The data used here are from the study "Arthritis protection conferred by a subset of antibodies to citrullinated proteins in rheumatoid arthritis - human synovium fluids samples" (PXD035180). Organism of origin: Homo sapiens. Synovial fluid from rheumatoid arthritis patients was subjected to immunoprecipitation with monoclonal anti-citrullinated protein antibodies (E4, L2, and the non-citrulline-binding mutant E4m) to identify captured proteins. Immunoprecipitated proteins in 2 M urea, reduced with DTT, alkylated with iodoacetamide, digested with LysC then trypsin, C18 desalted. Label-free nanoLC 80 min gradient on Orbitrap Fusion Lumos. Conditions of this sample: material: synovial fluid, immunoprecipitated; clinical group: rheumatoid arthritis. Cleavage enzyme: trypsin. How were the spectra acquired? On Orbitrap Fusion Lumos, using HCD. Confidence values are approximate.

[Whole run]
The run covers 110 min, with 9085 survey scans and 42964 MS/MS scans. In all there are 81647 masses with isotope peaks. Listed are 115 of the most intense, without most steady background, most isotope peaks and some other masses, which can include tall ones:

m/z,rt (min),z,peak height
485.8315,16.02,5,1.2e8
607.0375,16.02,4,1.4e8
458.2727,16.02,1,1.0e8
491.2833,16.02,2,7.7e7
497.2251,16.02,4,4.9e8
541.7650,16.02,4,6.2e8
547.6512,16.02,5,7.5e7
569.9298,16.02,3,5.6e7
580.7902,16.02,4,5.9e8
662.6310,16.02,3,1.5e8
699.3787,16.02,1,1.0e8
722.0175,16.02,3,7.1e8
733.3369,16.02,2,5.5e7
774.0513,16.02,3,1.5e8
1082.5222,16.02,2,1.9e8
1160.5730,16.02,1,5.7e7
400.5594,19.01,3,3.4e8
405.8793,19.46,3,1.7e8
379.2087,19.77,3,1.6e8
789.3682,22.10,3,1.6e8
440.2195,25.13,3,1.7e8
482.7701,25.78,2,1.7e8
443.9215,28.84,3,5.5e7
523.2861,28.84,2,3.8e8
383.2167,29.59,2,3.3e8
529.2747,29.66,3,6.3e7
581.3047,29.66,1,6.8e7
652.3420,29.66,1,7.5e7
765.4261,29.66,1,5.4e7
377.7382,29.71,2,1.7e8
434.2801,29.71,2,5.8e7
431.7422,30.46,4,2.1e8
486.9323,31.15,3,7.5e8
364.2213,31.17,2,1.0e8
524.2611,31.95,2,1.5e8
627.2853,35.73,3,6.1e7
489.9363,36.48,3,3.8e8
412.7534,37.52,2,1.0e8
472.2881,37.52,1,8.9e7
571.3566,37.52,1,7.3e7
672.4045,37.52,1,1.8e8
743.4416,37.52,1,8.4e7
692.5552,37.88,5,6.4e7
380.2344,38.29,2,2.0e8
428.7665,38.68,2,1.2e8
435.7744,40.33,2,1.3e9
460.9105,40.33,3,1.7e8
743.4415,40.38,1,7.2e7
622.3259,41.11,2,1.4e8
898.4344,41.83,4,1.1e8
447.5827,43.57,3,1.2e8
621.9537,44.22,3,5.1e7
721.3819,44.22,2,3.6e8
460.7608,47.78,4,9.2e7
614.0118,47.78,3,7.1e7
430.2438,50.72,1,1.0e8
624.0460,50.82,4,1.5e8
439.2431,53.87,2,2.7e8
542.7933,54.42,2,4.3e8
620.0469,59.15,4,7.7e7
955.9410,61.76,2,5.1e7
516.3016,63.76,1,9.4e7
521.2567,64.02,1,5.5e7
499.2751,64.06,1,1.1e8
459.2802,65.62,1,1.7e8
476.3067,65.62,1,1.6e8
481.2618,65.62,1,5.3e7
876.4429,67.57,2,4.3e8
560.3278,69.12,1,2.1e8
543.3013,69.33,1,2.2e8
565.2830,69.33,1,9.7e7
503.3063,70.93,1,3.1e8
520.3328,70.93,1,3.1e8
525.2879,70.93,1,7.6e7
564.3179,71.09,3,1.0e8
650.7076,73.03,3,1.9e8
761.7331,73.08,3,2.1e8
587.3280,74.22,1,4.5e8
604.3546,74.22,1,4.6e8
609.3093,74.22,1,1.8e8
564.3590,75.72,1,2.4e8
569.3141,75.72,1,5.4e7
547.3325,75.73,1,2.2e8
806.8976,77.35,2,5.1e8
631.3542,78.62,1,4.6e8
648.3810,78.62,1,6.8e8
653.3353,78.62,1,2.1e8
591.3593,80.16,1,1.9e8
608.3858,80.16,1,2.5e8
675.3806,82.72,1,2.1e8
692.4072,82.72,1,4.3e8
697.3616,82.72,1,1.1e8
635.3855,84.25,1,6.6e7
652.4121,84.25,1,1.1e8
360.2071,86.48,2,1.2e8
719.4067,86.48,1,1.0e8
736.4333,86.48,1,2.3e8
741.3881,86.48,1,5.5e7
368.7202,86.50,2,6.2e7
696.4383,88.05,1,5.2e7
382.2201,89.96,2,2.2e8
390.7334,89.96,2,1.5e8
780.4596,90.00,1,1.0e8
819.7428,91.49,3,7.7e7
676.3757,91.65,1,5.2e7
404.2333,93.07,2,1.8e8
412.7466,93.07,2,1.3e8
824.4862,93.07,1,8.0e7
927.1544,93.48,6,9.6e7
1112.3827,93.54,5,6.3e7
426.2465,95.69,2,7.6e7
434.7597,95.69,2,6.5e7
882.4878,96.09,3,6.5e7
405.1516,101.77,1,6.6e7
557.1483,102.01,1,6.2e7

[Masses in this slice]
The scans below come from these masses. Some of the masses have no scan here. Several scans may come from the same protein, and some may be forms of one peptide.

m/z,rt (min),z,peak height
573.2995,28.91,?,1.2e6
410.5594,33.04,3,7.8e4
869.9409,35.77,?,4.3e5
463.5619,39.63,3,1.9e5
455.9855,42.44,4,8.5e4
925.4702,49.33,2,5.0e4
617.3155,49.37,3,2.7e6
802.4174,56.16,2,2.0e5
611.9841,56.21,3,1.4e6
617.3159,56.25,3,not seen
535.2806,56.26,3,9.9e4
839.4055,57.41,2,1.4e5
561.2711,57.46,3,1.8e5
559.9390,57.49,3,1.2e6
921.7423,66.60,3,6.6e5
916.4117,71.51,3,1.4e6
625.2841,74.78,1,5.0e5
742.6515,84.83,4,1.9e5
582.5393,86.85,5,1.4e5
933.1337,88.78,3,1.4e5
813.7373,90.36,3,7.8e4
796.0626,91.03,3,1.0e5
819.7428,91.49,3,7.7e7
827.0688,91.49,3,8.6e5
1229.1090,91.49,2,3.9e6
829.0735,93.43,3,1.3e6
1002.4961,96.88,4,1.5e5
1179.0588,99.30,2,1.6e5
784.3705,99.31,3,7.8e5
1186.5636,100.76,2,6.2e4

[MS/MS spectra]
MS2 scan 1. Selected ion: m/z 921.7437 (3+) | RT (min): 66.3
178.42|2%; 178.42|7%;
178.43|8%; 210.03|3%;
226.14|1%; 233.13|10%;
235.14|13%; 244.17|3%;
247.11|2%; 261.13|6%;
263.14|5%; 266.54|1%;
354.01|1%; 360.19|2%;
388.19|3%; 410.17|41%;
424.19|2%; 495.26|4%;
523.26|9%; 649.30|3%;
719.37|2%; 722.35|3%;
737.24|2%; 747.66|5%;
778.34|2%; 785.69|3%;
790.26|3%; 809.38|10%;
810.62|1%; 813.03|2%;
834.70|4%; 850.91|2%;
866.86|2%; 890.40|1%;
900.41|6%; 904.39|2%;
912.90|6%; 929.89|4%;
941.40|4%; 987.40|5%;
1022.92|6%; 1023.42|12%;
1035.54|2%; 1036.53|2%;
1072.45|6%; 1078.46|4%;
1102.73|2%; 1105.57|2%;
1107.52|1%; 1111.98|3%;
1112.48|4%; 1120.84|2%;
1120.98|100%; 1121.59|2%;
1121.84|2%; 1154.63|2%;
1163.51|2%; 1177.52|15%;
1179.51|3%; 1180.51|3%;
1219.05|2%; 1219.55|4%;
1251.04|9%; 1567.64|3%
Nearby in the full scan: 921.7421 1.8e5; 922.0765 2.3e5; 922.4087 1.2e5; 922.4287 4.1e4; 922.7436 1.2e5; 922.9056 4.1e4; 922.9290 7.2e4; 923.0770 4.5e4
Candidate sequences:
#1 YVM(+15.99)LPVADQYDC(+57.02)ITHYEGSTC(+57.02)PK 99%
Matched peaks: 244.17 is y2, 649.30 is y6, 778.34 is y7, 941.40 is y8, 1078.46 is y9, 1179.51 is y10, 1567.64 is y13, 929.89 is y15^2+, 987.40 is y16^2+, 1022.92 is y17^2+, 1072.45 is y18^2+, 1120.98 is y19^2+, 1177.52 is y20^2+, 1251.04 is y21^2+, 263.14 is b2, 410.17 is b3, 523.26 is b4, 719.37 is b6, 1180.51 is b20^2+, 1111.98 is y19-H2O^2+, 1112.48 is y19-NH3^2+, 1219.05 is y21-CH4SO^2+, 235.14 is a2, 495.26 is a4, 900.41 is precursor-CH4SO^3+, 233.13 is int(M(+15.99)L-CO), 247.11 is int(VM(+15.99)), 261.13 is int(M(+15.99)L), 360.19 is int(VM(+15.99)L), 1023.42 is y17^2+ isotope, 1219.55 is y21-CH4SO^2+ isotope

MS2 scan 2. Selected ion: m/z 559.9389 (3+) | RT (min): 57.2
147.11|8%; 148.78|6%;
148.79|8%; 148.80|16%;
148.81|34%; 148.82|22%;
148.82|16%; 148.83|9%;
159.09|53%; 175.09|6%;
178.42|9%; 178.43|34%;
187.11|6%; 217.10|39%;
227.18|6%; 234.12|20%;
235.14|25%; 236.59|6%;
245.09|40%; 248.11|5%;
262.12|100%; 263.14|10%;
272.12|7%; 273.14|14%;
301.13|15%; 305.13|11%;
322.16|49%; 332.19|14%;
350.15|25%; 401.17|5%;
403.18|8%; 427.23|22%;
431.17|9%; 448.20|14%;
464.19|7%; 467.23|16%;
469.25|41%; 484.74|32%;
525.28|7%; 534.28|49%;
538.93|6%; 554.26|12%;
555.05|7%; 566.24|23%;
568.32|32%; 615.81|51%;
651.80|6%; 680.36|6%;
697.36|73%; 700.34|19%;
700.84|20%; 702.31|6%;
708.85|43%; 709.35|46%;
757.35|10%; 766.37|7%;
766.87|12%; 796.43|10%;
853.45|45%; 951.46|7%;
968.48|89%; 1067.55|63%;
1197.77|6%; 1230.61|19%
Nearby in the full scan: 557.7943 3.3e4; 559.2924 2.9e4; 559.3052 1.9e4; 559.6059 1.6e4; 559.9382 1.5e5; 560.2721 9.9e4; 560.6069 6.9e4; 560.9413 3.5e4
Candidate sequences:
#1 FNWYVDGVEVHNAK 99%
Matched peaks: 147.11 is y1, 332.19 is y3, 469.25 is y4, 568.32 is y5, 697.36 is y6, 796.43 is y7, 853.45 is y8, 427.23 is y8^2+, 968.48 is y9, 484.74 is y9^2+, 1067.55 is y10, 534.28 is y10^2+, 1230.61 is y11, 615.81 is y11^2+, 708.85 is y12^2+, 262.12 is b2, 448.20 is b3, 951.46 is y9-NH3, 525.28 is y10-H2O^2+, 700.34 is y12-NH3^2+, 245.09 is b2-NH3, 431.17 is b3-NH3, 757.35 is b13-H2O^2+, 234.12 is a2, 554.26 is precursor-NH3^3+, 235.14 is int(YV-CO), 263.14 is int(YV), 272.12 is int(VDG), 273.14 is int(NW-CO), 301.13 is int(NW), 322.16 is int(WY-CO), 350.15 is int(WY), 401.17 is int(DGVE), 464.19 is int(NWY), 159.09 is immonium W, 700.84 is y12-NH3^2+ isotope, 709.35 is y12^2+ isotope

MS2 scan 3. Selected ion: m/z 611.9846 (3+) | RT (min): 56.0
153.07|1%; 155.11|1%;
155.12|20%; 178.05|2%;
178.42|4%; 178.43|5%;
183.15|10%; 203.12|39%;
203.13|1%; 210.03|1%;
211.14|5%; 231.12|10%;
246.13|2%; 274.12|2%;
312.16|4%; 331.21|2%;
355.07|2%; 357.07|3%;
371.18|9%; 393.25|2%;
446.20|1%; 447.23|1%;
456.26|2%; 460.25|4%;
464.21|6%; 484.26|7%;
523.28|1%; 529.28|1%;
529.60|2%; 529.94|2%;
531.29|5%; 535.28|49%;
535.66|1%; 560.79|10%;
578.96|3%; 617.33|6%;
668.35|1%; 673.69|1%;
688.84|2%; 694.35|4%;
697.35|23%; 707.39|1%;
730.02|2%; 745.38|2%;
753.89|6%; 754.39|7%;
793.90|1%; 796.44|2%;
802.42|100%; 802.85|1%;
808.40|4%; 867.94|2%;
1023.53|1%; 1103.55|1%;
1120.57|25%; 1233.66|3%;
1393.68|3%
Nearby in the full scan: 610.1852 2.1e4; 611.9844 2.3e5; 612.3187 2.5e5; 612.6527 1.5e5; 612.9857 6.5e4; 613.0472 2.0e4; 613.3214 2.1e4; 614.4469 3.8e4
Candidate sequences:
#1 VMPIC(+57.02)LPSKNYAEVGR 99%
Matched peaks: 331.21 is y3, 460.25 is y4, 531.29 is y5, 694.35 is y6, 808.40 is y7, 1023.53 is y9, 1120.57 is y10, 560.79 is y10^2+, 1233.66 is y11, 617.33 is y11^2+, 1393.68 is y12, 697.35 is y12^2+, 753.89 is y13^2+, 802.42 is y14^2+, 535.28 is y14^3+, 867.94 is y15^2+, 578.96 is y15^3+, 231.12 is b2, 1103.55 is y10-NH3, 688.84 is y12-NH3^2+, 745.38 is y13-NH3^2+, 793.90 is y14-NH3^2+, 203.12 is a2, 183.15 is int(PI-CO), 211.14 is int(PI), 246.13 is int(IC(+57.02)-CO), 274.12 is int(IC(+57.02)), 371.18 is int(PIC(+57.02)), 484.26 is int(PIC(+57.02)L), 668.35 is int(PIC(+57.02)LPS), 754.39 is y13^2+ isotope

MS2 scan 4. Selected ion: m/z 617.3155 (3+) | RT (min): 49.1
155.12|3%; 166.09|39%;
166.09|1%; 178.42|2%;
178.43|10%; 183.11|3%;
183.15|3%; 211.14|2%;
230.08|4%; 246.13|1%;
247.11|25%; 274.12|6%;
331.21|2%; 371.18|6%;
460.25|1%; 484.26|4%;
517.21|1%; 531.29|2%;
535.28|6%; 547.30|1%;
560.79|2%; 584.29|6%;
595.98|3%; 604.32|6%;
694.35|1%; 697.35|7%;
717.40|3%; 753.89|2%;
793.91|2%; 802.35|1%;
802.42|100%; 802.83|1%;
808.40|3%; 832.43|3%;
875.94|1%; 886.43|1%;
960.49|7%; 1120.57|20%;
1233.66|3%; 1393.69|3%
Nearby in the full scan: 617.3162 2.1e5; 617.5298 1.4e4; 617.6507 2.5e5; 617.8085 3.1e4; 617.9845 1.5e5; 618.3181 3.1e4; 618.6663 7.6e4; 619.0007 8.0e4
Compared with scan 3, this peptide measures about 15.99 Da heavier. Recurring here: scan 3's y10, y10^2+, y11, y12, y12^2+, y13^2+, y14^2+ and y14^3+. Shifted by that mass, divided by the ion's charge: scan 3's b2 to 247.11, y15^2+ to 875.94, y15^3+ to 584.29.
Candidate sequences:
#1 VM(+15.99)PIC(+57.02)LPSKNYAEVGR 99%
Matched peaks: 331.21 is y3, 460.25 is y4, 531.29 is y5, 694.35 is y6, 808.40 is y7, 1120.57 is y10, 560.79 is y10^2+, 1233.66 is y11, 1393.69 is y12, 697.35 is y12^2+, 753.89 is y13^2+, 802.42 is y14^2+, 535.28 is y14^3+, 875.94 is y15^2+, 584.29 is y15^3+, 247.11 is b2, 793.91 is y14-NH3^2+, 183.11 is b2-CH4SO, 595.98 is precursor-CH4SO^3+, 183.15 is int(PI-CO), 211.14 is int(PI), 246.13 is int(IC(+57.02)-CO), 274.12 is int(IC(+57.02)), 371.18 is int(PIC(+57.02)), 484.26 is int(PIC(+57.02)L)

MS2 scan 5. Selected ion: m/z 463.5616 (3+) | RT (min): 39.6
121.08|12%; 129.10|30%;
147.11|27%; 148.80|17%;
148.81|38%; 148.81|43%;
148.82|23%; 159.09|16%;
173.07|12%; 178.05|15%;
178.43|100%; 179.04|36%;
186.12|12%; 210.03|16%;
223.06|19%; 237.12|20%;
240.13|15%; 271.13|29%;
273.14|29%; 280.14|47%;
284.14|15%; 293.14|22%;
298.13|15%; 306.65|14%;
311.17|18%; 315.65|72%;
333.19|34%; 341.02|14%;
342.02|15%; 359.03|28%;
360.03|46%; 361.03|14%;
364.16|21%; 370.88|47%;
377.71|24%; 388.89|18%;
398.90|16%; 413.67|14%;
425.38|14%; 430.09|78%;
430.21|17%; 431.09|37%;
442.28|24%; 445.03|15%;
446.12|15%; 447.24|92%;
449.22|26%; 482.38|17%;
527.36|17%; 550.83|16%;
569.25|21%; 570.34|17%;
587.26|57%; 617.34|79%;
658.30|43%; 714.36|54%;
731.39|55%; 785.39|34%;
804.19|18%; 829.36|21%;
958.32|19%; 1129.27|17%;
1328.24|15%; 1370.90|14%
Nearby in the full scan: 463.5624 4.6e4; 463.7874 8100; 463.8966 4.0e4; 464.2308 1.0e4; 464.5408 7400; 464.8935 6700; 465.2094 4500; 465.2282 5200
Candidate sequences:
#1 GTHGSFANGINWK 99%
Matched peaks: 147.11 is y1, 333.19 is y2, 447.24 is y3, 617.34 is y5, 731.39 is y6, 587.26 is b6, 658.30 is b7, 829.36 is b9, 129.10 is y1-H2O, 430.21 is y3-NH3, 714.36 is y6-NH3, 785.39 is y7-NH3, 569.25 is b6-H2O, 159.09 is immonium W

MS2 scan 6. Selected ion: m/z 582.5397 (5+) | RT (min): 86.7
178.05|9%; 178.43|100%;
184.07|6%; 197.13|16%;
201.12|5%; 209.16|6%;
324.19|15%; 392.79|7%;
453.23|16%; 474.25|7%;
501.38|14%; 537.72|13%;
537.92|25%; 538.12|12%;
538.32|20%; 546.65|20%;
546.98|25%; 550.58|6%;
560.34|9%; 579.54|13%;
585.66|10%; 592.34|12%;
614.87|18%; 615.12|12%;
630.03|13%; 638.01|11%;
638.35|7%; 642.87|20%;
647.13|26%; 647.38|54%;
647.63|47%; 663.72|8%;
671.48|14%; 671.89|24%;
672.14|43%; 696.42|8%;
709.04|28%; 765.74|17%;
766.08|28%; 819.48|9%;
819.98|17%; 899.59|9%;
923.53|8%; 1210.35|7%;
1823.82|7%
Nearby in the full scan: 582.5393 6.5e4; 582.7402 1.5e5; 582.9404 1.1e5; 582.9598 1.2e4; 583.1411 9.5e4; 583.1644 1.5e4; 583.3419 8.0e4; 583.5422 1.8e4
Candidate sequences:
#1 (-17.03)-QLVEIEKVVLHPNYHQVDIGLIKLK 90%
Matched peaks: 501.38 is y4, 671.48 is y6, 392.79 is y7^2+, 899.59 is y8, 819.48 is y14^2+, 546.65 is y14^3+, 592.34 is y15^3+, 630.03 is y16^3+, 537.72 is y23^5+, 560.34 is y24^5+, 324.19 is b3, 453.23 is b4, 709.04 is b18^3+, 765.74 is b20^3+, 197.13 is a2, 537.92 is y23^5+ isotope, 538.12 is y23^5+ 2nd isotope, 538.32 is y23^5+ 3rd isotope, 546.98 is y14^3+ isotope, 766.08 is b20^3+ isotope, 819.98 is y14^2+ isotope

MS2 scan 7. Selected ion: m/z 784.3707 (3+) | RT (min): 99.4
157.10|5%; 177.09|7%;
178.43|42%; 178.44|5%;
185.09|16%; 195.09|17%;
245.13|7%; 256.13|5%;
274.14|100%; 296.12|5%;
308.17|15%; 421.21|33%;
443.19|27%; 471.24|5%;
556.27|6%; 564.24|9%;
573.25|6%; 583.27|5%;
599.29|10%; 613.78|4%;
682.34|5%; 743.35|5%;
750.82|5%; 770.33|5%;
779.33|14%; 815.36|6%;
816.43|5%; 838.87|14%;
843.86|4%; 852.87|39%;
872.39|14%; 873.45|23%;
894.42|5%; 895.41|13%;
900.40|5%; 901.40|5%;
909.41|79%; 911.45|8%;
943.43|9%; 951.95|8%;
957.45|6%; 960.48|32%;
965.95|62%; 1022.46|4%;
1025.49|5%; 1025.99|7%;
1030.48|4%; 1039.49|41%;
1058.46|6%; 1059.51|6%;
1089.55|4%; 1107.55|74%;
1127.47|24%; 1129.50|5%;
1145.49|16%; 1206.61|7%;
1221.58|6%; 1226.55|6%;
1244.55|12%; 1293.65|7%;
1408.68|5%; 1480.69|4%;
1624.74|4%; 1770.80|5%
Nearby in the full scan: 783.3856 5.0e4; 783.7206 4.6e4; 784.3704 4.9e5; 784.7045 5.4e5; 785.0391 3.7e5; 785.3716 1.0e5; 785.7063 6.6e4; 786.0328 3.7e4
Candidate sequences: unknown

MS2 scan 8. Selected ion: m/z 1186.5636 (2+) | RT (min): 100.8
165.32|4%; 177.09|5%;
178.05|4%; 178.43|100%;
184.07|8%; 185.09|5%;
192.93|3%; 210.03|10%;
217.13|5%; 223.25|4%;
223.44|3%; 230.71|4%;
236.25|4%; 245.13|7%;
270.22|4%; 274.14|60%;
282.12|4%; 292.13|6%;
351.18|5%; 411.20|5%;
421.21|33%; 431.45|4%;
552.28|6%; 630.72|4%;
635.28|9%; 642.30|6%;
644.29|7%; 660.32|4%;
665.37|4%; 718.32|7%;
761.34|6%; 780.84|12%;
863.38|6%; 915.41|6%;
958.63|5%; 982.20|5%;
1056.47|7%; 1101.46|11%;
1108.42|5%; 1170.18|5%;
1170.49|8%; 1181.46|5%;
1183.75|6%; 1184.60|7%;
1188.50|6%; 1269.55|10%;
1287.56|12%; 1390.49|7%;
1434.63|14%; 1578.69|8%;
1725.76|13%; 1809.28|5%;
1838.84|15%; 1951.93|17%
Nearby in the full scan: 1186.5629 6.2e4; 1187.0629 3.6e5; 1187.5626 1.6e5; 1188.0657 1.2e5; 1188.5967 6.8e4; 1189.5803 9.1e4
Candidate sequences:
#1 (+43.01)-GHIYQGSEADSVFSGFLIFPSA 55%
Matched peaks: 177.09 is y2, 274.14 is y3, 421.21 is y4, 351.18 is b3, 642.30 is b5, 1101.46 is b10, 1188.50 is b11, 1287.56 is b12, 644.29 is b12^2+, 1434.63 is b13, 761.34 is b14^2+, 1578.69 is b15, 1725.76 is b16, 863.38 is b16^2+, 1838.84 is b17, 1951.93 is b18, 1170.49 is b11-H2O, 1269.55 is b12-H2O, 635.28 is b12-H2O^2+, 780.84 is b15-H2O^2+, 185.09 is int(PS), 217.13 is int(FP-CO), 245.13 is int(FP), 292.13 is int(YQ)

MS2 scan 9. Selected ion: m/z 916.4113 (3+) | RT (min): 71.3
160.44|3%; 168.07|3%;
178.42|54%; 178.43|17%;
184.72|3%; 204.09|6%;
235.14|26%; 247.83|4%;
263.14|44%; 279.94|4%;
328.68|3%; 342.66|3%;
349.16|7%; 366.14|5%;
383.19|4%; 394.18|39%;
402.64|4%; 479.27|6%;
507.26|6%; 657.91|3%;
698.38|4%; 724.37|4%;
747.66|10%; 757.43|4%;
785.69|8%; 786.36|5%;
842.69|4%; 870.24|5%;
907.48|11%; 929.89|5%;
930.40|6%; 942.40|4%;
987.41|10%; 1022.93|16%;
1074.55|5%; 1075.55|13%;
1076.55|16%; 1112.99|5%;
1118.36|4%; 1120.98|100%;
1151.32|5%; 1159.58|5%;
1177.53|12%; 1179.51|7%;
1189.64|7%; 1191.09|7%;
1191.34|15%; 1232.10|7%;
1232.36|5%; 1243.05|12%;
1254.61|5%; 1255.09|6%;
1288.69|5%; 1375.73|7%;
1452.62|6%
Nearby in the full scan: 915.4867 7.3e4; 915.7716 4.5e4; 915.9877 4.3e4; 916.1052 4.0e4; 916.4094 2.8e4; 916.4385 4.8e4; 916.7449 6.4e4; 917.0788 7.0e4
Relative to scan 1, the neutral mass is about 16.00 Da lighter. Recurring here: that scan's b2, y10, y15^2+, y16^2+, y17^2+, y19^2+ and y20^2+. Moved by the same mass, divided by the ion's charge: scan 1's b3 to 394.18, b4 to 507.26, y21^2+ to 1243.05.
Candidate sequences:
#1 YVMLPVADQYDC(+57.02)ITHYEGSTC(+57.02)PK 90%
Matched peaks: 1179.51 is y10, 1452.62 is y12, 929.89 is y15^2+, 987.41 is y16^2+, 1022.93 is y17^2+, 1120.98 is y19^2+, 1177.53 is y20^2+, 1243.05 is y21^2+, 263.14 is b2, 394.18 is b3, 507.26 is b4, 1112.99 is b19-H2O^2+, 235.14 is a2, 479.27 is a4, 383.19 is int(PVAD), 930.40 is y15^2+ isotope

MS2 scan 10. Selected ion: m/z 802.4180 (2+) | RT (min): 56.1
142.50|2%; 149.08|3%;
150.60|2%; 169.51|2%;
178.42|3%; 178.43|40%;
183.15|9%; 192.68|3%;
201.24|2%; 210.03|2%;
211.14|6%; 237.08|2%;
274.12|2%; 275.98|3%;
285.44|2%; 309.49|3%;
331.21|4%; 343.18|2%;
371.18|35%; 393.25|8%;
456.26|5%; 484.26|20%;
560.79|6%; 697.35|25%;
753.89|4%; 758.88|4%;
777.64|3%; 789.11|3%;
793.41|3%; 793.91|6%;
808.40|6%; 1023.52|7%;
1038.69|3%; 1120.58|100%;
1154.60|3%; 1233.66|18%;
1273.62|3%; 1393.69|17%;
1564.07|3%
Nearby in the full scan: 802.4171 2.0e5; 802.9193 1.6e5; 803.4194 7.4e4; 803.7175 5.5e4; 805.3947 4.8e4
Against scan 3, this peptide measures about 230.11 Da lighter. Recurring here: that scan's y7, y9, y10, y10^2+, y11, y12, y12^2+ and y13^2+.
Candidate sequences:
#1 PIC(+57.02)LPSKNYAEVGR 99%
Matched peaks: 331.21 is y3, 808.40 is y7, 1023.52 is y9, 1120.58 is y10, 560.79 is y10^2+, 1233.66 is y11, 1393.69 is y12, 697.35 is y12^2+, 753.89 is y13^2+, 211.14 is b2, 371.18 is b3, 484.26 is b4, 1273.62 is b11, 183.15 is a2, 343.18 is a3, 456.26 is a4, 793.41 is precursor-H2O^2+, 793.91 is precursor-NH3^2+, 274.12 is int(IC(+57.02))

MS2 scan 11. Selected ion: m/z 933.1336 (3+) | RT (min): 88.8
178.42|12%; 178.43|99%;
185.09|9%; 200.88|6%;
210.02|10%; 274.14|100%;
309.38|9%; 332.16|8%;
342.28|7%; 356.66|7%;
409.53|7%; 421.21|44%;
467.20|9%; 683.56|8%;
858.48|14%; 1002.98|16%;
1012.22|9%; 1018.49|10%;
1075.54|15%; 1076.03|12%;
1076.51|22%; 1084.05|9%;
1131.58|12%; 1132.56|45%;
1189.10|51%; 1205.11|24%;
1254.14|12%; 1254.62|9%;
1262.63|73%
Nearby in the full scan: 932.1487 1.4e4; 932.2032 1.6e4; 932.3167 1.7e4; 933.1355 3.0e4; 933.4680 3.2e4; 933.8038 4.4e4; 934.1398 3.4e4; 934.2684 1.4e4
Candidate sequences:
#1 DPKKGHIYQGSEADSVFSGFLIFPSA 60%
Matched peaks: 274.14 is y3, 421.21 is y4, 1132.56 is b21^2+, 1189.10 is b22^2+, 1262.63 is b23^2+, 185.09 is a2, 332.16 is int(FPS)

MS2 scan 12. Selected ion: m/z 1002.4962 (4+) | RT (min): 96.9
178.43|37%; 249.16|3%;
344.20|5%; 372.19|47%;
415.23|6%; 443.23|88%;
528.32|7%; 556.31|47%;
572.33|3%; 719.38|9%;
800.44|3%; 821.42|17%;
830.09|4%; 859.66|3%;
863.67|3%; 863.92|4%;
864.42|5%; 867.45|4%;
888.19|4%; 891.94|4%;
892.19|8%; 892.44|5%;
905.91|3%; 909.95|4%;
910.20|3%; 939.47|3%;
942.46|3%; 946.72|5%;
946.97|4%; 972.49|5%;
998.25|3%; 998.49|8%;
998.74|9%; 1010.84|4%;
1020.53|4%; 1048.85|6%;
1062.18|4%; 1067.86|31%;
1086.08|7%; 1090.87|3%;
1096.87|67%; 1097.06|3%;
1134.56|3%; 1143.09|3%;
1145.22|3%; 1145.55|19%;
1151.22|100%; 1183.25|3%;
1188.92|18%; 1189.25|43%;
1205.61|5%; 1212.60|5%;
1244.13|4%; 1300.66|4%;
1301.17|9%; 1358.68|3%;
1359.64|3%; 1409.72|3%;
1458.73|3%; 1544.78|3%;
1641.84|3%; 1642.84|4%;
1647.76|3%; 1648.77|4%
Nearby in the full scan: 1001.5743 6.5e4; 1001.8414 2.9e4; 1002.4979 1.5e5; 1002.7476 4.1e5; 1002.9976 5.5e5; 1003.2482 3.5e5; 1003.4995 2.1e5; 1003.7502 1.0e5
Candidate sequences:
#1 (-17.03)-QLFALYSGNDVTDISDDRFPKPPEIANGYVEHLFR 99%
Matched peaks: 572.33 is y4, 800.44 is y6, 1020.53 is y8, 1134.56 is y9, 1205.61 is y10, 1544.78 is y13, 1641.84 is y14, 821.42 is y14^2+, 1143.09 is y19^2+, 1244.13 is y21^2+, 1300.66 is y22^2+, 867.45 is y22^3+, 939.47 is y24^3+, 972.49 is y25^3+, 1010.84 is y26^3+, 1048.85 is y27^3+, 1067.86 is y28^3+, 1096.87 is y29^3+, 1151.22 is y30^3+, 1188.92 is y31^3+, 1212.60 is y32^3+, 372.19 is b3, 443.23 is b4, 556.31 is b5, 719.38 is b6, 344.20 is a3, 415.23 is a4, 528.32 is a5, 998.25 is precursor-NH3^4+, 998.49 is precursor-NH3^4+ isotope, 998.74 is precursor-NH3^4+ 2nd isotope, 1189.25 is y31^3+ isotope, 1301.17 is y22^2+ isotope, 1642.84 is y14 isotope

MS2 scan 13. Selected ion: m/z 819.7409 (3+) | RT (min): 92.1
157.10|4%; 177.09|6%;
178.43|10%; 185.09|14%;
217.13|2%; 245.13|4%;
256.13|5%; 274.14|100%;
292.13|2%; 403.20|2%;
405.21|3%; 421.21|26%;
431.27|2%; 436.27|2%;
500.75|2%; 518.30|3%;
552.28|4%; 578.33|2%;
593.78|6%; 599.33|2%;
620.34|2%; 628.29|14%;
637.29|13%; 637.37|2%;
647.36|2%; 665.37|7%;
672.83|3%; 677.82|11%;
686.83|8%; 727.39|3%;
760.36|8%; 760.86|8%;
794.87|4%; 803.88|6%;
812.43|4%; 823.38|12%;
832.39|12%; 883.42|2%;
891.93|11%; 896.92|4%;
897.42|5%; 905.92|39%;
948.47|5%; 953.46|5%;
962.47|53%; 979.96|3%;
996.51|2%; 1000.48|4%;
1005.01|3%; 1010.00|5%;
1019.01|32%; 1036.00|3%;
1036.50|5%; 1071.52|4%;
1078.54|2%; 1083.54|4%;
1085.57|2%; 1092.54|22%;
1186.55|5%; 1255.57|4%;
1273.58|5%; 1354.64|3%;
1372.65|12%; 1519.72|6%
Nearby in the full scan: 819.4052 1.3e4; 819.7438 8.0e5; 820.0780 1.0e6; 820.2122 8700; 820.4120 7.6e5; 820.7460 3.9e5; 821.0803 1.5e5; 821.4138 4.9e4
Candidate sequences:
#1 KGHIYQGSEADSVFSGFLIFPSA 99%
Matched peaks: 177.09 is y2, 274.14 is y3, 421.21 is y4, 1085.57 is y10, 436.27 is b4, 599.33 is b5, 727.39 is b6, 1000.48 is b9, 500.75 is b9^2+, 1071.52 is b10, 1186.55 is b11, 593.78 is b11^2+, 1273.58 is b12, 637.29 is b12^2+, 1372.65 is b13, 686.83 is b13^2+, 1519.72 is b14, 760.36 is b14^2+, 803.88 is b15^2+, 832.39 is b16^2+, 905.92 is b17^2+, 962.47 is b18^2+, 1019.01 is b19^2+, 1092.54 is b20^2+, 256.13 is y3-H2O, 403.20 is y4-H2O, 1255.57 is b12-H2O, 628.29 is b12-H2O^2+, 1354.64 is b13-H2O, 677.82 is b13-H2O^2+, 794.87 is b15-H2O^2+, 823.38 is b16-H2O^2+, 896.92 is b17-H2O^2+, 953.46 is b18-H2O^2+, 1010.00 is b19-H2O^2+, 1083.54 is b20-H2O^2+, 157.10 is int(PS-CO), 185.09 is int(PS), 217.13 is int(FP-CO), 245.13 is int(FP), 292.13 is int(YQ), 405.21 is int(IYQ), 431.27 is int(GFLI), 760.86 is b14^2+ isotope, 897.42 is b17-H2O^2+ isotope

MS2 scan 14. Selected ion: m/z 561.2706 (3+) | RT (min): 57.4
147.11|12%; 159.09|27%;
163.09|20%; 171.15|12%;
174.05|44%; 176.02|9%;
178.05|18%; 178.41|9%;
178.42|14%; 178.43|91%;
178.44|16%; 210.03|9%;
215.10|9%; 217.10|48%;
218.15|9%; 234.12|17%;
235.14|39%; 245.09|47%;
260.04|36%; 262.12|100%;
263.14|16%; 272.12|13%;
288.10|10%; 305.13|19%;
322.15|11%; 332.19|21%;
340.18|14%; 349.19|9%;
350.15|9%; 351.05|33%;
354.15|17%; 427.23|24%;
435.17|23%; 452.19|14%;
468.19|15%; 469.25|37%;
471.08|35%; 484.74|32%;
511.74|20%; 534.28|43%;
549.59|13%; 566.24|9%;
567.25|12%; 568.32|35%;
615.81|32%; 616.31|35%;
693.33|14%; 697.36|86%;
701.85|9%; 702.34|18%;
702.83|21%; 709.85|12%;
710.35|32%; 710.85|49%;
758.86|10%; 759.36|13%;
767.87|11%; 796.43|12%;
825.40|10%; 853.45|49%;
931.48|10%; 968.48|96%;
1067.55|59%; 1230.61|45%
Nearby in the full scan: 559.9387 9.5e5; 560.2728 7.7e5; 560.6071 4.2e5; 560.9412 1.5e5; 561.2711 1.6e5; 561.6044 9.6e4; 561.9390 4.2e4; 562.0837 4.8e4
Compared with scan 2, this peptide measures about 4.00 Da heavier. Shared peaks include scan 2's y8, y8^2+, y9, y9^2+, y10, y10^2+, y11 and y11^2+. Shifted by that mass, divided by the ion's charge: scan 2's b3 to 452.19, y12^2+ to 710.85.
Candidate sequences:
#1 FNW(+3.99)YVDGVEVHNAK 90%
Matched peaks: 147.11 is y1, 218.15 is y2, 332.19 is y3, 469.25 is y4, 568.32 is y5, 697.36 is y6, 349.19 is y6^2+, 796.43 is y7, 853.45 is y8, 427.23 is y8^2+, 968.48 is y9, 484.74 is y9^2+, 1067.55 is y10, 534.28 is y10^2+, 1230.61 is y11, 615.81 is y11^2+, 710.85 is y12^2+, 767.87 is y13^2+, 262.12 is b2, 452.19 is b3, 340.18 is y6-H2O^2+, 701.85 is y12-H2O^2+, 702.34 is y12-NH3^2+, 758.86 is y13-H2O^2+, 759.36 is y13-NH3^2+, 245.09 is b2-NH3, 435.17 is b3-NH3, 234.12 is a2, 215.10 is int(VD), 235.14 is int(YV-CO), 263.14 is int(YV), 272.12 is int(VDG), 305.13 is int(NW(+3.99)), 354.15 is int(W(+3.99)Y), 468.19 is int(NW(+3.99)Y), 159.09 is immonium W, 616.31 is y11^2+ isotope, 702.83 is y12-NH3^2+ isotope

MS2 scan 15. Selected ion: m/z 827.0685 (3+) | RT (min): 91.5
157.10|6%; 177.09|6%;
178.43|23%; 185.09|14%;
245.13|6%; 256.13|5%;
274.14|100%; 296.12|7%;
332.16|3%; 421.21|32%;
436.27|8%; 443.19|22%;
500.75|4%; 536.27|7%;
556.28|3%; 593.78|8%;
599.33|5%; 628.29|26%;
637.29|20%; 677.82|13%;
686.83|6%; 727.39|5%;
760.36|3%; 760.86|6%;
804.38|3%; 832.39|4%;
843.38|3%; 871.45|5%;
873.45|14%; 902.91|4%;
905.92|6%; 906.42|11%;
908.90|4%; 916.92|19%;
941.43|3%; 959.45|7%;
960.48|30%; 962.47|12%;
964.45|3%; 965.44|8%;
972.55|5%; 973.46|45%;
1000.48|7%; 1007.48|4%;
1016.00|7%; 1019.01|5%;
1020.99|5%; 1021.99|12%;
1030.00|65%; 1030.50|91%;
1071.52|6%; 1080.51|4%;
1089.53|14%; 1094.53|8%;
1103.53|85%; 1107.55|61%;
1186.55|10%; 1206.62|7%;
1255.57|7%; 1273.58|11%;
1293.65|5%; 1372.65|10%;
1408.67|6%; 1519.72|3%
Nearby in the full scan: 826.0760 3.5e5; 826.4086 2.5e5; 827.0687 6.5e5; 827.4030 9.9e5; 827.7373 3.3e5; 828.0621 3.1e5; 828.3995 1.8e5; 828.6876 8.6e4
Candidate sequences: no confident match

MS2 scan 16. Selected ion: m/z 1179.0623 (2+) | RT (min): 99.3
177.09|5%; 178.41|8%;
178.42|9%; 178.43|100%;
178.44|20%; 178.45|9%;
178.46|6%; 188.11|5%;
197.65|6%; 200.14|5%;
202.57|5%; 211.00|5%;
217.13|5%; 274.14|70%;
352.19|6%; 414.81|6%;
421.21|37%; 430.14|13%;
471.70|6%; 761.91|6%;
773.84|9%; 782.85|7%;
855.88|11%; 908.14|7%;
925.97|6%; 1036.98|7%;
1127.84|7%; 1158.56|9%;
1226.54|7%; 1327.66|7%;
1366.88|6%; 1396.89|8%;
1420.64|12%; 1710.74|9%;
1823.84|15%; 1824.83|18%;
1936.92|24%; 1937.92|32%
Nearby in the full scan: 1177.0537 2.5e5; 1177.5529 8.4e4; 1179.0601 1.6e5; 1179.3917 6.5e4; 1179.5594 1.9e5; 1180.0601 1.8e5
Candidate sequences:
#1 GHIYQGSEADSVFS(+27.99)GFLIFPSA 25%
#2 GHIYQGS(+27.99)EADSVFSGFLIFPSA 5%
#3 GHIYQGSEADS(+27.99)VFSGFLIFPSA 5%
Positional isomers that this scan does not fully resolve.
Matched peaks for the first candidate: 177.09 is y2, 274.14 is y3, 421.21 is y4, 1710.74 is b16, 855.88 is b16^2+, 1823.84 is b17, 1936.92 is b18, 1226.54 is b12-H2O, 773.84 is b15-NH3^2+, 1824.83 is b17 isotope, 1937.92 is b18 isotope

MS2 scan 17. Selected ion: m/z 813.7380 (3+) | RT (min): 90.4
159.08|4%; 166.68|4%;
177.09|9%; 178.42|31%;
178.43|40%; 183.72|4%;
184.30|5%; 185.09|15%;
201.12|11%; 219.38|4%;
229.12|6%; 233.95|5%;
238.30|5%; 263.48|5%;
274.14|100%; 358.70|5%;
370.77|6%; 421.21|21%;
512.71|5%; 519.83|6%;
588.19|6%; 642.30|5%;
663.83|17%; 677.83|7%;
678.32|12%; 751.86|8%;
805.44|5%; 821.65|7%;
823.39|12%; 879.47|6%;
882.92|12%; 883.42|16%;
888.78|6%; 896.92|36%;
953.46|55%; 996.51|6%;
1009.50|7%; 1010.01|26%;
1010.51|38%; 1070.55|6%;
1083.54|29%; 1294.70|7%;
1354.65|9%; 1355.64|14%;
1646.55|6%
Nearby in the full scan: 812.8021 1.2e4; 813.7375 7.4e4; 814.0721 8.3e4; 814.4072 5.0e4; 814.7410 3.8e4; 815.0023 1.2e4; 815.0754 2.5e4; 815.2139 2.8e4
Candidate sequences:
#1 KGHIYQGSEAD(-18.01)SVFSGFLIFPSA 10%
#2 KGHIYQGS(-18.01)EADSVFSGFLIFPSA 10%
#3 KGHIYQGSEADS(-18.01)VFSGFLIFPSA 10%
#4 KGHIYQGSE(-18.01)ADSVFSGFLIFPSA 5%
Positional isomers that this scan does not fully resolve.
Matched peaks for the first candidate: 177.09 is y2, 274.14 is y3, 421.21 is y4, 1354.65 is b13, 677.83 is b13^2+, 823.39 is b16^2+, 896.92 is b17^2+, 953.46 is b18^2+, 1010.01 is b19^2+, 1083.54 is b20^2+, 159.08 is y2-H2O, 185.09 is int(PS), 1010.51 is b19^2+ isotope, 1355.64 is b13 isotope

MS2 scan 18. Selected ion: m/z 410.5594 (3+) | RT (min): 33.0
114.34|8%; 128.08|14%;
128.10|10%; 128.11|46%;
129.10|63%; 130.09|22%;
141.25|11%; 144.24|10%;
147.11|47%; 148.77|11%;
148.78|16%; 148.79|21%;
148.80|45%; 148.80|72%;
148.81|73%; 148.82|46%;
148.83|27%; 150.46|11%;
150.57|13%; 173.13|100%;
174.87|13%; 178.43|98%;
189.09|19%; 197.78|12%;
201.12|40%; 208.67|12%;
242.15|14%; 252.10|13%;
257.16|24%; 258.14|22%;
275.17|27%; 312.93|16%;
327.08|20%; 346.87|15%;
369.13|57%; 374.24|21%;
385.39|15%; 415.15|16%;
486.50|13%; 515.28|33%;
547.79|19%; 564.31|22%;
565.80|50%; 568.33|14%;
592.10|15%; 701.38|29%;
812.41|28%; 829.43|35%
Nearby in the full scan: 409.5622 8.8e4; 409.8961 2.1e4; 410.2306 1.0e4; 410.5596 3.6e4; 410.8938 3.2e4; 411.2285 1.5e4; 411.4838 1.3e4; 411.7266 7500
Candidate sequences:
#1 VTSIQHW(+3.99)VQK 90%
Matched peaks: 147.11 is y1, 275.17 is y2, 374.24 is y3, 564.31 is y4, 701.38 is y5, 829.43 is y6, 515.28 is y8^2+, 565.80 is y9^2+, 201.12 is b2, 129.10 is y1-H2O, 130.09 is y1-NH3, 257.16 is y2-H2O, 258.14 is y2-NH3, 812.41 is y6-NH3, 173.13 is a2

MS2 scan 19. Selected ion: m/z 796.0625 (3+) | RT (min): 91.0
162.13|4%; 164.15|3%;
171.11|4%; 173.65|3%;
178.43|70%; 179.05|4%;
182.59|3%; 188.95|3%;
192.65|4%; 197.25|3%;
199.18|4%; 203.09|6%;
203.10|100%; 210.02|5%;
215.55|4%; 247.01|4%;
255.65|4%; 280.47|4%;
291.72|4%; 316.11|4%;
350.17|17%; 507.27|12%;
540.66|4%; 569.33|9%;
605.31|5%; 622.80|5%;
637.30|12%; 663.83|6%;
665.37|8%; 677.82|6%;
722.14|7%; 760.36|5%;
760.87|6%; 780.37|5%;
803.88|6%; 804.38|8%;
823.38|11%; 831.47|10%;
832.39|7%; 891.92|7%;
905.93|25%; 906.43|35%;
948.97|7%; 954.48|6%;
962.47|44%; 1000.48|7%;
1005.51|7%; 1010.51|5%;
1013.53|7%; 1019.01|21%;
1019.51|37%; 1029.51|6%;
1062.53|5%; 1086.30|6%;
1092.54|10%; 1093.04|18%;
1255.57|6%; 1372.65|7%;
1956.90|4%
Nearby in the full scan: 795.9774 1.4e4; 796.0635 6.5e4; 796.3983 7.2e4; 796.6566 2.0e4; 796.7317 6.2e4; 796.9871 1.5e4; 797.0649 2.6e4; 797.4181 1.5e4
Relative to scan 13, the neutral mass is about 71.04 Da lighter. Recurring here: that scan's b13, b14^2+, b15^2+, b16^2+, b17^2+, b18^2+, b19^2+ and b20^2+. Moved by the same mass: scan 13's y3 to 203.10 (y2 here), y4 to 350.17 (y3 here).
Candidate sequences:
#1 KGHIYQGSEADSVFSGFLIFPS 90%
Matched peaks: 203.10 is y2, 350.17 is y3, 637.30 is b12^2+, 1372.65 is b13, 760.36 is b14^2+, 803.88 is b15^2+, 832.39 is b16^2+, 905.93 is b17^2+, 962.47 is b18^2+, 1019.01 is b19^2+, 1092.54 is b20^2+, 1255.57 is b12-H2O, 677.82 is b13-H2O^2+, 823.38 is b16-H2O^2+, 316.11 is int(EAD), 760.87 is b14^2+ isotope, 804.38 is b15^2+ isotope, 906.43 is b17^2+ isotope, 1019.51 is b19^2+ isotope, 1093.04 is b20^2+ isotope

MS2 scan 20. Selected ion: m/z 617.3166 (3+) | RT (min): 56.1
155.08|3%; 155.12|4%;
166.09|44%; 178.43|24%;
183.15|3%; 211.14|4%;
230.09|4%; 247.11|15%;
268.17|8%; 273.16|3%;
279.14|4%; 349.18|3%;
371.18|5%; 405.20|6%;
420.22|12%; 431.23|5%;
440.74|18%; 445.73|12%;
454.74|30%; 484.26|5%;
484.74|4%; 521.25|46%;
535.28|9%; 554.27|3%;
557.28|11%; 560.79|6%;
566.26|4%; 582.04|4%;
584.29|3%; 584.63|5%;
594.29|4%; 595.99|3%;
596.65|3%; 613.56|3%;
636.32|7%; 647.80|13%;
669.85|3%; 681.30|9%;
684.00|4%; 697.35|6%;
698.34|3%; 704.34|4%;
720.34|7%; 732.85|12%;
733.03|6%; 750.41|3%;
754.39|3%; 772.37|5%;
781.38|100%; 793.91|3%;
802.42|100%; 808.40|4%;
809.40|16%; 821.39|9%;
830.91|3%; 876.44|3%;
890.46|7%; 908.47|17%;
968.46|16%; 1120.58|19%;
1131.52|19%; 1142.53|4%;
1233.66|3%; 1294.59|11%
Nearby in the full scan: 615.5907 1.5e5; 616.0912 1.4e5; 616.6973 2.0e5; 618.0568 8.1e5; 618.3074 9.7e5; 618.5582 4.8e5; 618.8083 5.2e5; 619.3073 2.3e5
The same precursor as scan 4, but 7 min later. Shared peaks include scan 4's y7, y10, y10^2+, y11, y12^2+, y14^2+, y14^3+ and y15^3+.
Candidate sequences:
#1 VM(+15.99)PIC(+57.02)LPSKNYAEVGR 90%
Matched peaks: 808.40 is y7, 1120.58 is y10, 560.79 is y10^2+, 1233.66 is y11, 697.35 is y12^2+, 802.42 is y14^2+, 535.28 is y14^3+, 584.29 is y15^3+, 247.11 is b2, 793.91 is y14-NH3^2+, 809.40 is b7-H2O, 595.99 is precursor-CH4SO^3+, 371.18 is int(PIC(+57.02)), 484.26 is int(PIC(+57.02)L), 584.63 is y15^3+ isotope
Likely interfering peptide: SGKFTC(+57.02)KVPGLYYFTYHASSR, charge 4, m/z 618.06; its peaks: 273.16 is b3, 349.18 is y3, 420.22 is b4, 557.28 is y5, 681.30 is b6, 720.34 is y6, 821.39 is y7, 908.47 is b8, 968.46 is y8, 1131.52 is y9, 1294.59 is y10

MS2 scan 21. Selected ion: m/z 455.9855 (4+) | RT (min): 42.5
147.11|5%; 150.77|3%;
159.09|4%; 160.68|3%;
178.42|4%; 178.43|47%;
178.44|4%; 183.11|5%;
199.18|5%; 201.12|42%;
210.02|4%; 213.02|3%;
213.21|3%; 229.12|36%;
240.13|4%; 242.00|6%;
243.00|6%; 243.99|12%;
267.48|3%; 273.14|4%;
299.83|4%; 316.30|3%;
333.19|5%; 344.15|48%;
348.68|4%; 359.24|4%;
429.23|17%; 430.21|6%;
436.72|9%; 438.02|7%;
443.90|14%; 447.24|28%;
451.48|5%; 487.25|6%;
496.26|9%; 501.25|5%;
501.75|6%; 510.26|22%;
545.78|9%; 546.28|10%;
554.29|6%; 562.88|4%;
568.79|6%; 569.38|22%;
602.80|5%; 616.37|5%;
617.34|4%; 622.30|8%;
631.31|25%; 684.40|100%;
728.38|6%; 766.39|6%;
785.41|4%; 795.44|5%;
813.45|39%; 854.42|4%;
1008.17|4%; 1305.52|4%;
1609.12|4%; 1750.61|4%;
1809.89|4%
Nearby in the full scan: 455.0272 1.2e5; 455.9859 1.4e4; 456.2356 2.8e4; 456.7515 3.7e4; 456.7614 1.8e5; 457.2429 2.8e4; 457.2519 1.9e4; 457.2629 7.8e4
Against scan 5, this peptide measures about 432.25 Da heavier. The peaks in common include that scan's y1, y2, y3 and y5.
Candidate sequences:
#1 YLRGTHGSFANGINWK 99%
Matched peaks: 147.11 is y1, 333.19 is y2, 447.24 is y3, 617.34 is y5, 728.38 is b6, 785.41 is b7, 436.72 is b8^2+, 510.26 is b9^2+, 545.78 is b10^2+, 602.80 is b11^2+, 631.31 is b12^2+, 430.21 is y3-NH3, 854.42 is b8-H2O, 501.25 is b9-H2O^2+, 622.30 is b12-H2O^2+, 451.48 is precursor-H2O^4+, 159.09 is immonium W, 501.75 is b9-H2O^2+ isotope, 546.28 is b10^2+ isotope
Likely interfering peptide: VEDIPLAR, charge 2, m/z 456.76; its peaks: 229.12 is b2, 344.15 is b3, 359.24 is y3, 569.38 is y5, 684.40 is y6, 813.45 is y7

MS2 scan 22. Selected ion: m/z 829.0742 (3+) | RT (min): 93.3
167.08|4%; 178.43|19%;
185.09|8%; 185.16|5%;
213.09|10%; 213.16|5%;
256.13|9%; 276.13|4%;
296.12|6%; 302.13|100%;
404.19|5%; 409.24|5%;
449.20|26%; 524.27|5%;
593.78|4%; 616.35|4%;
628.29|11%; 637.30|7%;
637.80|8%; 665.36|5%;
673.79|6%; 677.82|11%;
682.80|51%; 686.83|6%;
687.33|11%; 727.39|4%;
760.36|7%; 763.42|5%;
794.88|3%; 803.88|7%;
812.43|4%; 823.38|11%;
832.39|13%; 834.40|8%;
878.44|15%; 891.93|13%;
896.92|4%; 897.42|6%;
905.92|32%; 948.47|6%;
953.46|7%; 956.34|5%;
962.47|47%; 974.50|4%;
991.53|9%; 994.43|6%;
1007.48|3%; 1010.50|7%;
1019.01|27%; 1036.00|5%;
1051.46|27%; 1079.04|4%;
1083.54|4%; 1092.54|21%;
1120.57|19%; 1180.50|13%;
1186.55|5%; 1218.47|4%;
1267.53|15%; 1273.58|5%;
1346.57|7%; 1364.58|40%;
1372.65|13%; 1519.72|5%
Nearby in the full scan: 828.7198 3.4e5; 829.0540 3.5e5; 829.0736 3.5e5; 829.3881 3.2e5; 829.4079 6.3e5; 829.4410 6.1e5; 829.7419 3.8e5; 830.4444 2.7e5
Compared with scan 13, this peptide measures about 28.00 Da heavier. Shared peaks include scan 13's b14, b14^2+, b15^2+, b16^2+, b17^2+, b18^2+, b19^2+ and b20^2+. Shifted by that mass: that scan's y3 to 302.13, y4 to 449.20.
Candidate sequences:
#1 KGHIYQGSEADSVFSGFLIFPS(+27.99)A 85%
Matched peaks: 302.13 is y3, 449.20 is y4, 727.39 is b6, 1186.55 is b11, 593.78 is b11^2+, 1273.58 is b12, 637.30 is b12^2+, 1372.65 is b13, 686.83 is b13^2+, 1519.72 is b14, 760.36 is b14^2+, 803.88 is b15^2+, 832.39 is b16^2+, 905.92 is b17^2+, 962.47 is b18^2+, 1019.01 is b19^2+, 1092.54 is b20^2+, 628.29 is b12-H2O^2+, 677.82 is b13-H2O^2+, 794.88 is b15-H2O^2+, 896.92 is b17-H2O^2+, 897.42 is b17-NH3^2+, 953.46 is b18-H2O^2+, 1010.50 is b19-NH3^2+, 1083.54 is b20-H2O^2+, 185.09 is int(PS(+27.99)-CO), 213.09 is int(PS(+27.99)), 637.80 is b12^2+ isotope

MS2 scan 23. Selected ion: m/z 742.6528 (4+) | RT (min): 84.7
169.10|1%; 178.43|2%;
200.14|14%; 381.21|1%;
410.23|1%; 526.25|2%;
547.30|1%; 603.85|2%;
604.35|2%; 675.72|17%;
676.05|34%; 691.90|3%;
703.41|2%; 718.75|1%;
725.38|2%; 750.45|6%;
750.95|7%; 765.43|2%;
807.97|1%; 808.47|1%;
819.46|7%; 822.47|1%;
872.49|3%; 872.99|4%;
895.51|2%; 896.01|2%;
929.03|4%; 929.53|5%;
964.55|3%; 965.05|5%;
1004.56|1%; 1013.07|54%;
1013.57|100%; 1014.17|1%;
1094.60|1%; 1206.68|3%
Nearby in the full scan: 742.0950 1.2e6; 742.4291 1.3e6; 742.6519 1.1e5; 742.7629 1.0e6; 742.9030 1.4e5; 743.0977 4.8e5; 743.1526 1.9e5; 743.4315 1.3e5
Candidate sequences:
#1 C(+57.02)PAPELLGGPSVFLFPPKPKDTLMISR 60%
Matched peaks: 691.90 is y12^2+, 765.43 is y13^2+, 895.51 is y15^2+, 896.01 is y15^2+ isotope

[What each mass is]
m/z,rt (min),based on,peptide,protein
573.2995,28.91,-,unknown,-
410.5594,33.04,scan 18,VTSIQHW(+3.99)VQK,HPR
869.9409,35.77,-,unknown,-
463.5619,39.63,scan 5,GTHGSFANGINWK,FCN2
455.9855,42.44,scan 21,YLRGTHGSFANGINWK,FCN2
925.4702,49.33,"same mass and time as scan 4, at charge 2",VM(+15.99)PIC(+57.02)LPSKNYAEVGR,HPR
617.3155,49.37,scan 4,VM(+15.99)PIC(+57.02)LPSKNYAEVGR,HPR
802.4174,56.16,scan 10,PIC(+57.02)LPSKNYAEVGR,HPR
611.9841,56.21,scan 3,VMPIC(+57.02)LPSKNYAEVGR,HPR
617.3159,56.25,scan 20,VM(+15.99)PIC(+57.02)LPSKNYAEVGR,HPR
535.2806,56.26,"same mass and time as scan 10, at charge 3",PIC(+57.02)LPSKNYAEVGR,HPR
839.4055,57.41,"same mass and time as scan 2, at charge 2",FNWYVDGVEVHNAK,Immunoglobulin gamma-1 heavy chain (P0DOX5) (or a close relative)
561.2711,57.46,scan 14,FNW(+3.99)YVDGVEVHNAK,Immunoglobulin gamma-1 heavy chain (P0DOX5) (or a close relative)
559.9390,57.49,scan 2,FNWYVDGVEVHNAK,Immunoglobulin gamma-1 heavy chain (P0DOX5) (or a close relative)
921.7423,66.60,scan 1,YVM(+15.99)LPVADQYDC(+57.02)ITHYEGSTC(+57.02)PK,HPR
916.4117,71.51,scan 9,YVMLPVADQYDC(+57.02)ITHYEGSTC(+57.02)PK,HPR
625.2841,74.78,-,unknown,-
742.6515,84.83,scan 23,C(+57.02)PAPELLGGPSVFLFPPKPKDTLMISR (uncertain),"Immunoglobulin gamma-1 heavy chain (P0DOX5) (or a close relative), if the peptide is right"
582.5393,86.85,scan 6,(-17.03)-QLVEIEKVVLHPNYHQVDIGLIKLK,HPR
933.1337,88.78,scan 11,DPKKGHIYQGSEADSVFSGFLIFPSA (uncertain),"C1QA, if the peptide is right"
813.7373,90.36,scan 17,KGHIYQGSEAD(-18.01)SVFSGFLIFPSA (only a guess),"C1QA, if the peptide is right"
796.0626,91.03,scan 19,KGHIYQGSEADSVFSGFLIFPS,C1QA
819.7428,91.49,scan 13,KGHIYQGSEADSVFSGFLIFPSA,C1QA
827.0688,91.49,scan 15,unknown,-
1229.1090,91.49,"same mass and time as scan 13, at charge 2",KGHIYQGSEADSVFSGFLIFPSA,C1QA
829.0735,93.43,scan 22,KGHIYQGSEADSVFSGFLIFPS(+27.99)A,C1QA
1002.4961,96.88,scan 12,(-17.03)-QLFALYSGNDVTDISDDRFPKPPEIANGYVEHLFR,HPR
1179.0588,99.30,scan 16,GHIYQGSEADSVFS(+27.99)GFLIFPSA (only a guess),"C1QA, if the peptide is right"
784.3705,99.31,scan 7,unknown,-
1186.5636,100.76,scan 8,(+43.01)-GHIYQGSEADSVFSGFLIFPSA (uncertain),"C1QA, if the peptide is right"

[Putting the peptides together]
- Scans 1, 3, 4, 6, 9, 10, 12, 18 and 20: 6 peptides of Haptoglobin-related protein (HPR, P00739). These scans cover residues 16-50, 171-195, 204-219, 240-262 and 334-343 of its 348 residues.
- Scans 5 and 21: 2 peptides of Ficolin-2 (FCN2, Q15485). These scans cover residues 279-294 of its 313 residues.
- Scans 13, 19 and 22: 2 peptides of Complement C1q subcomponent subunit A (C1QA, P02745). These scans cover residues 223-245 of its 245 residues. Scans 8, 11, 16 and 17 may belong here too.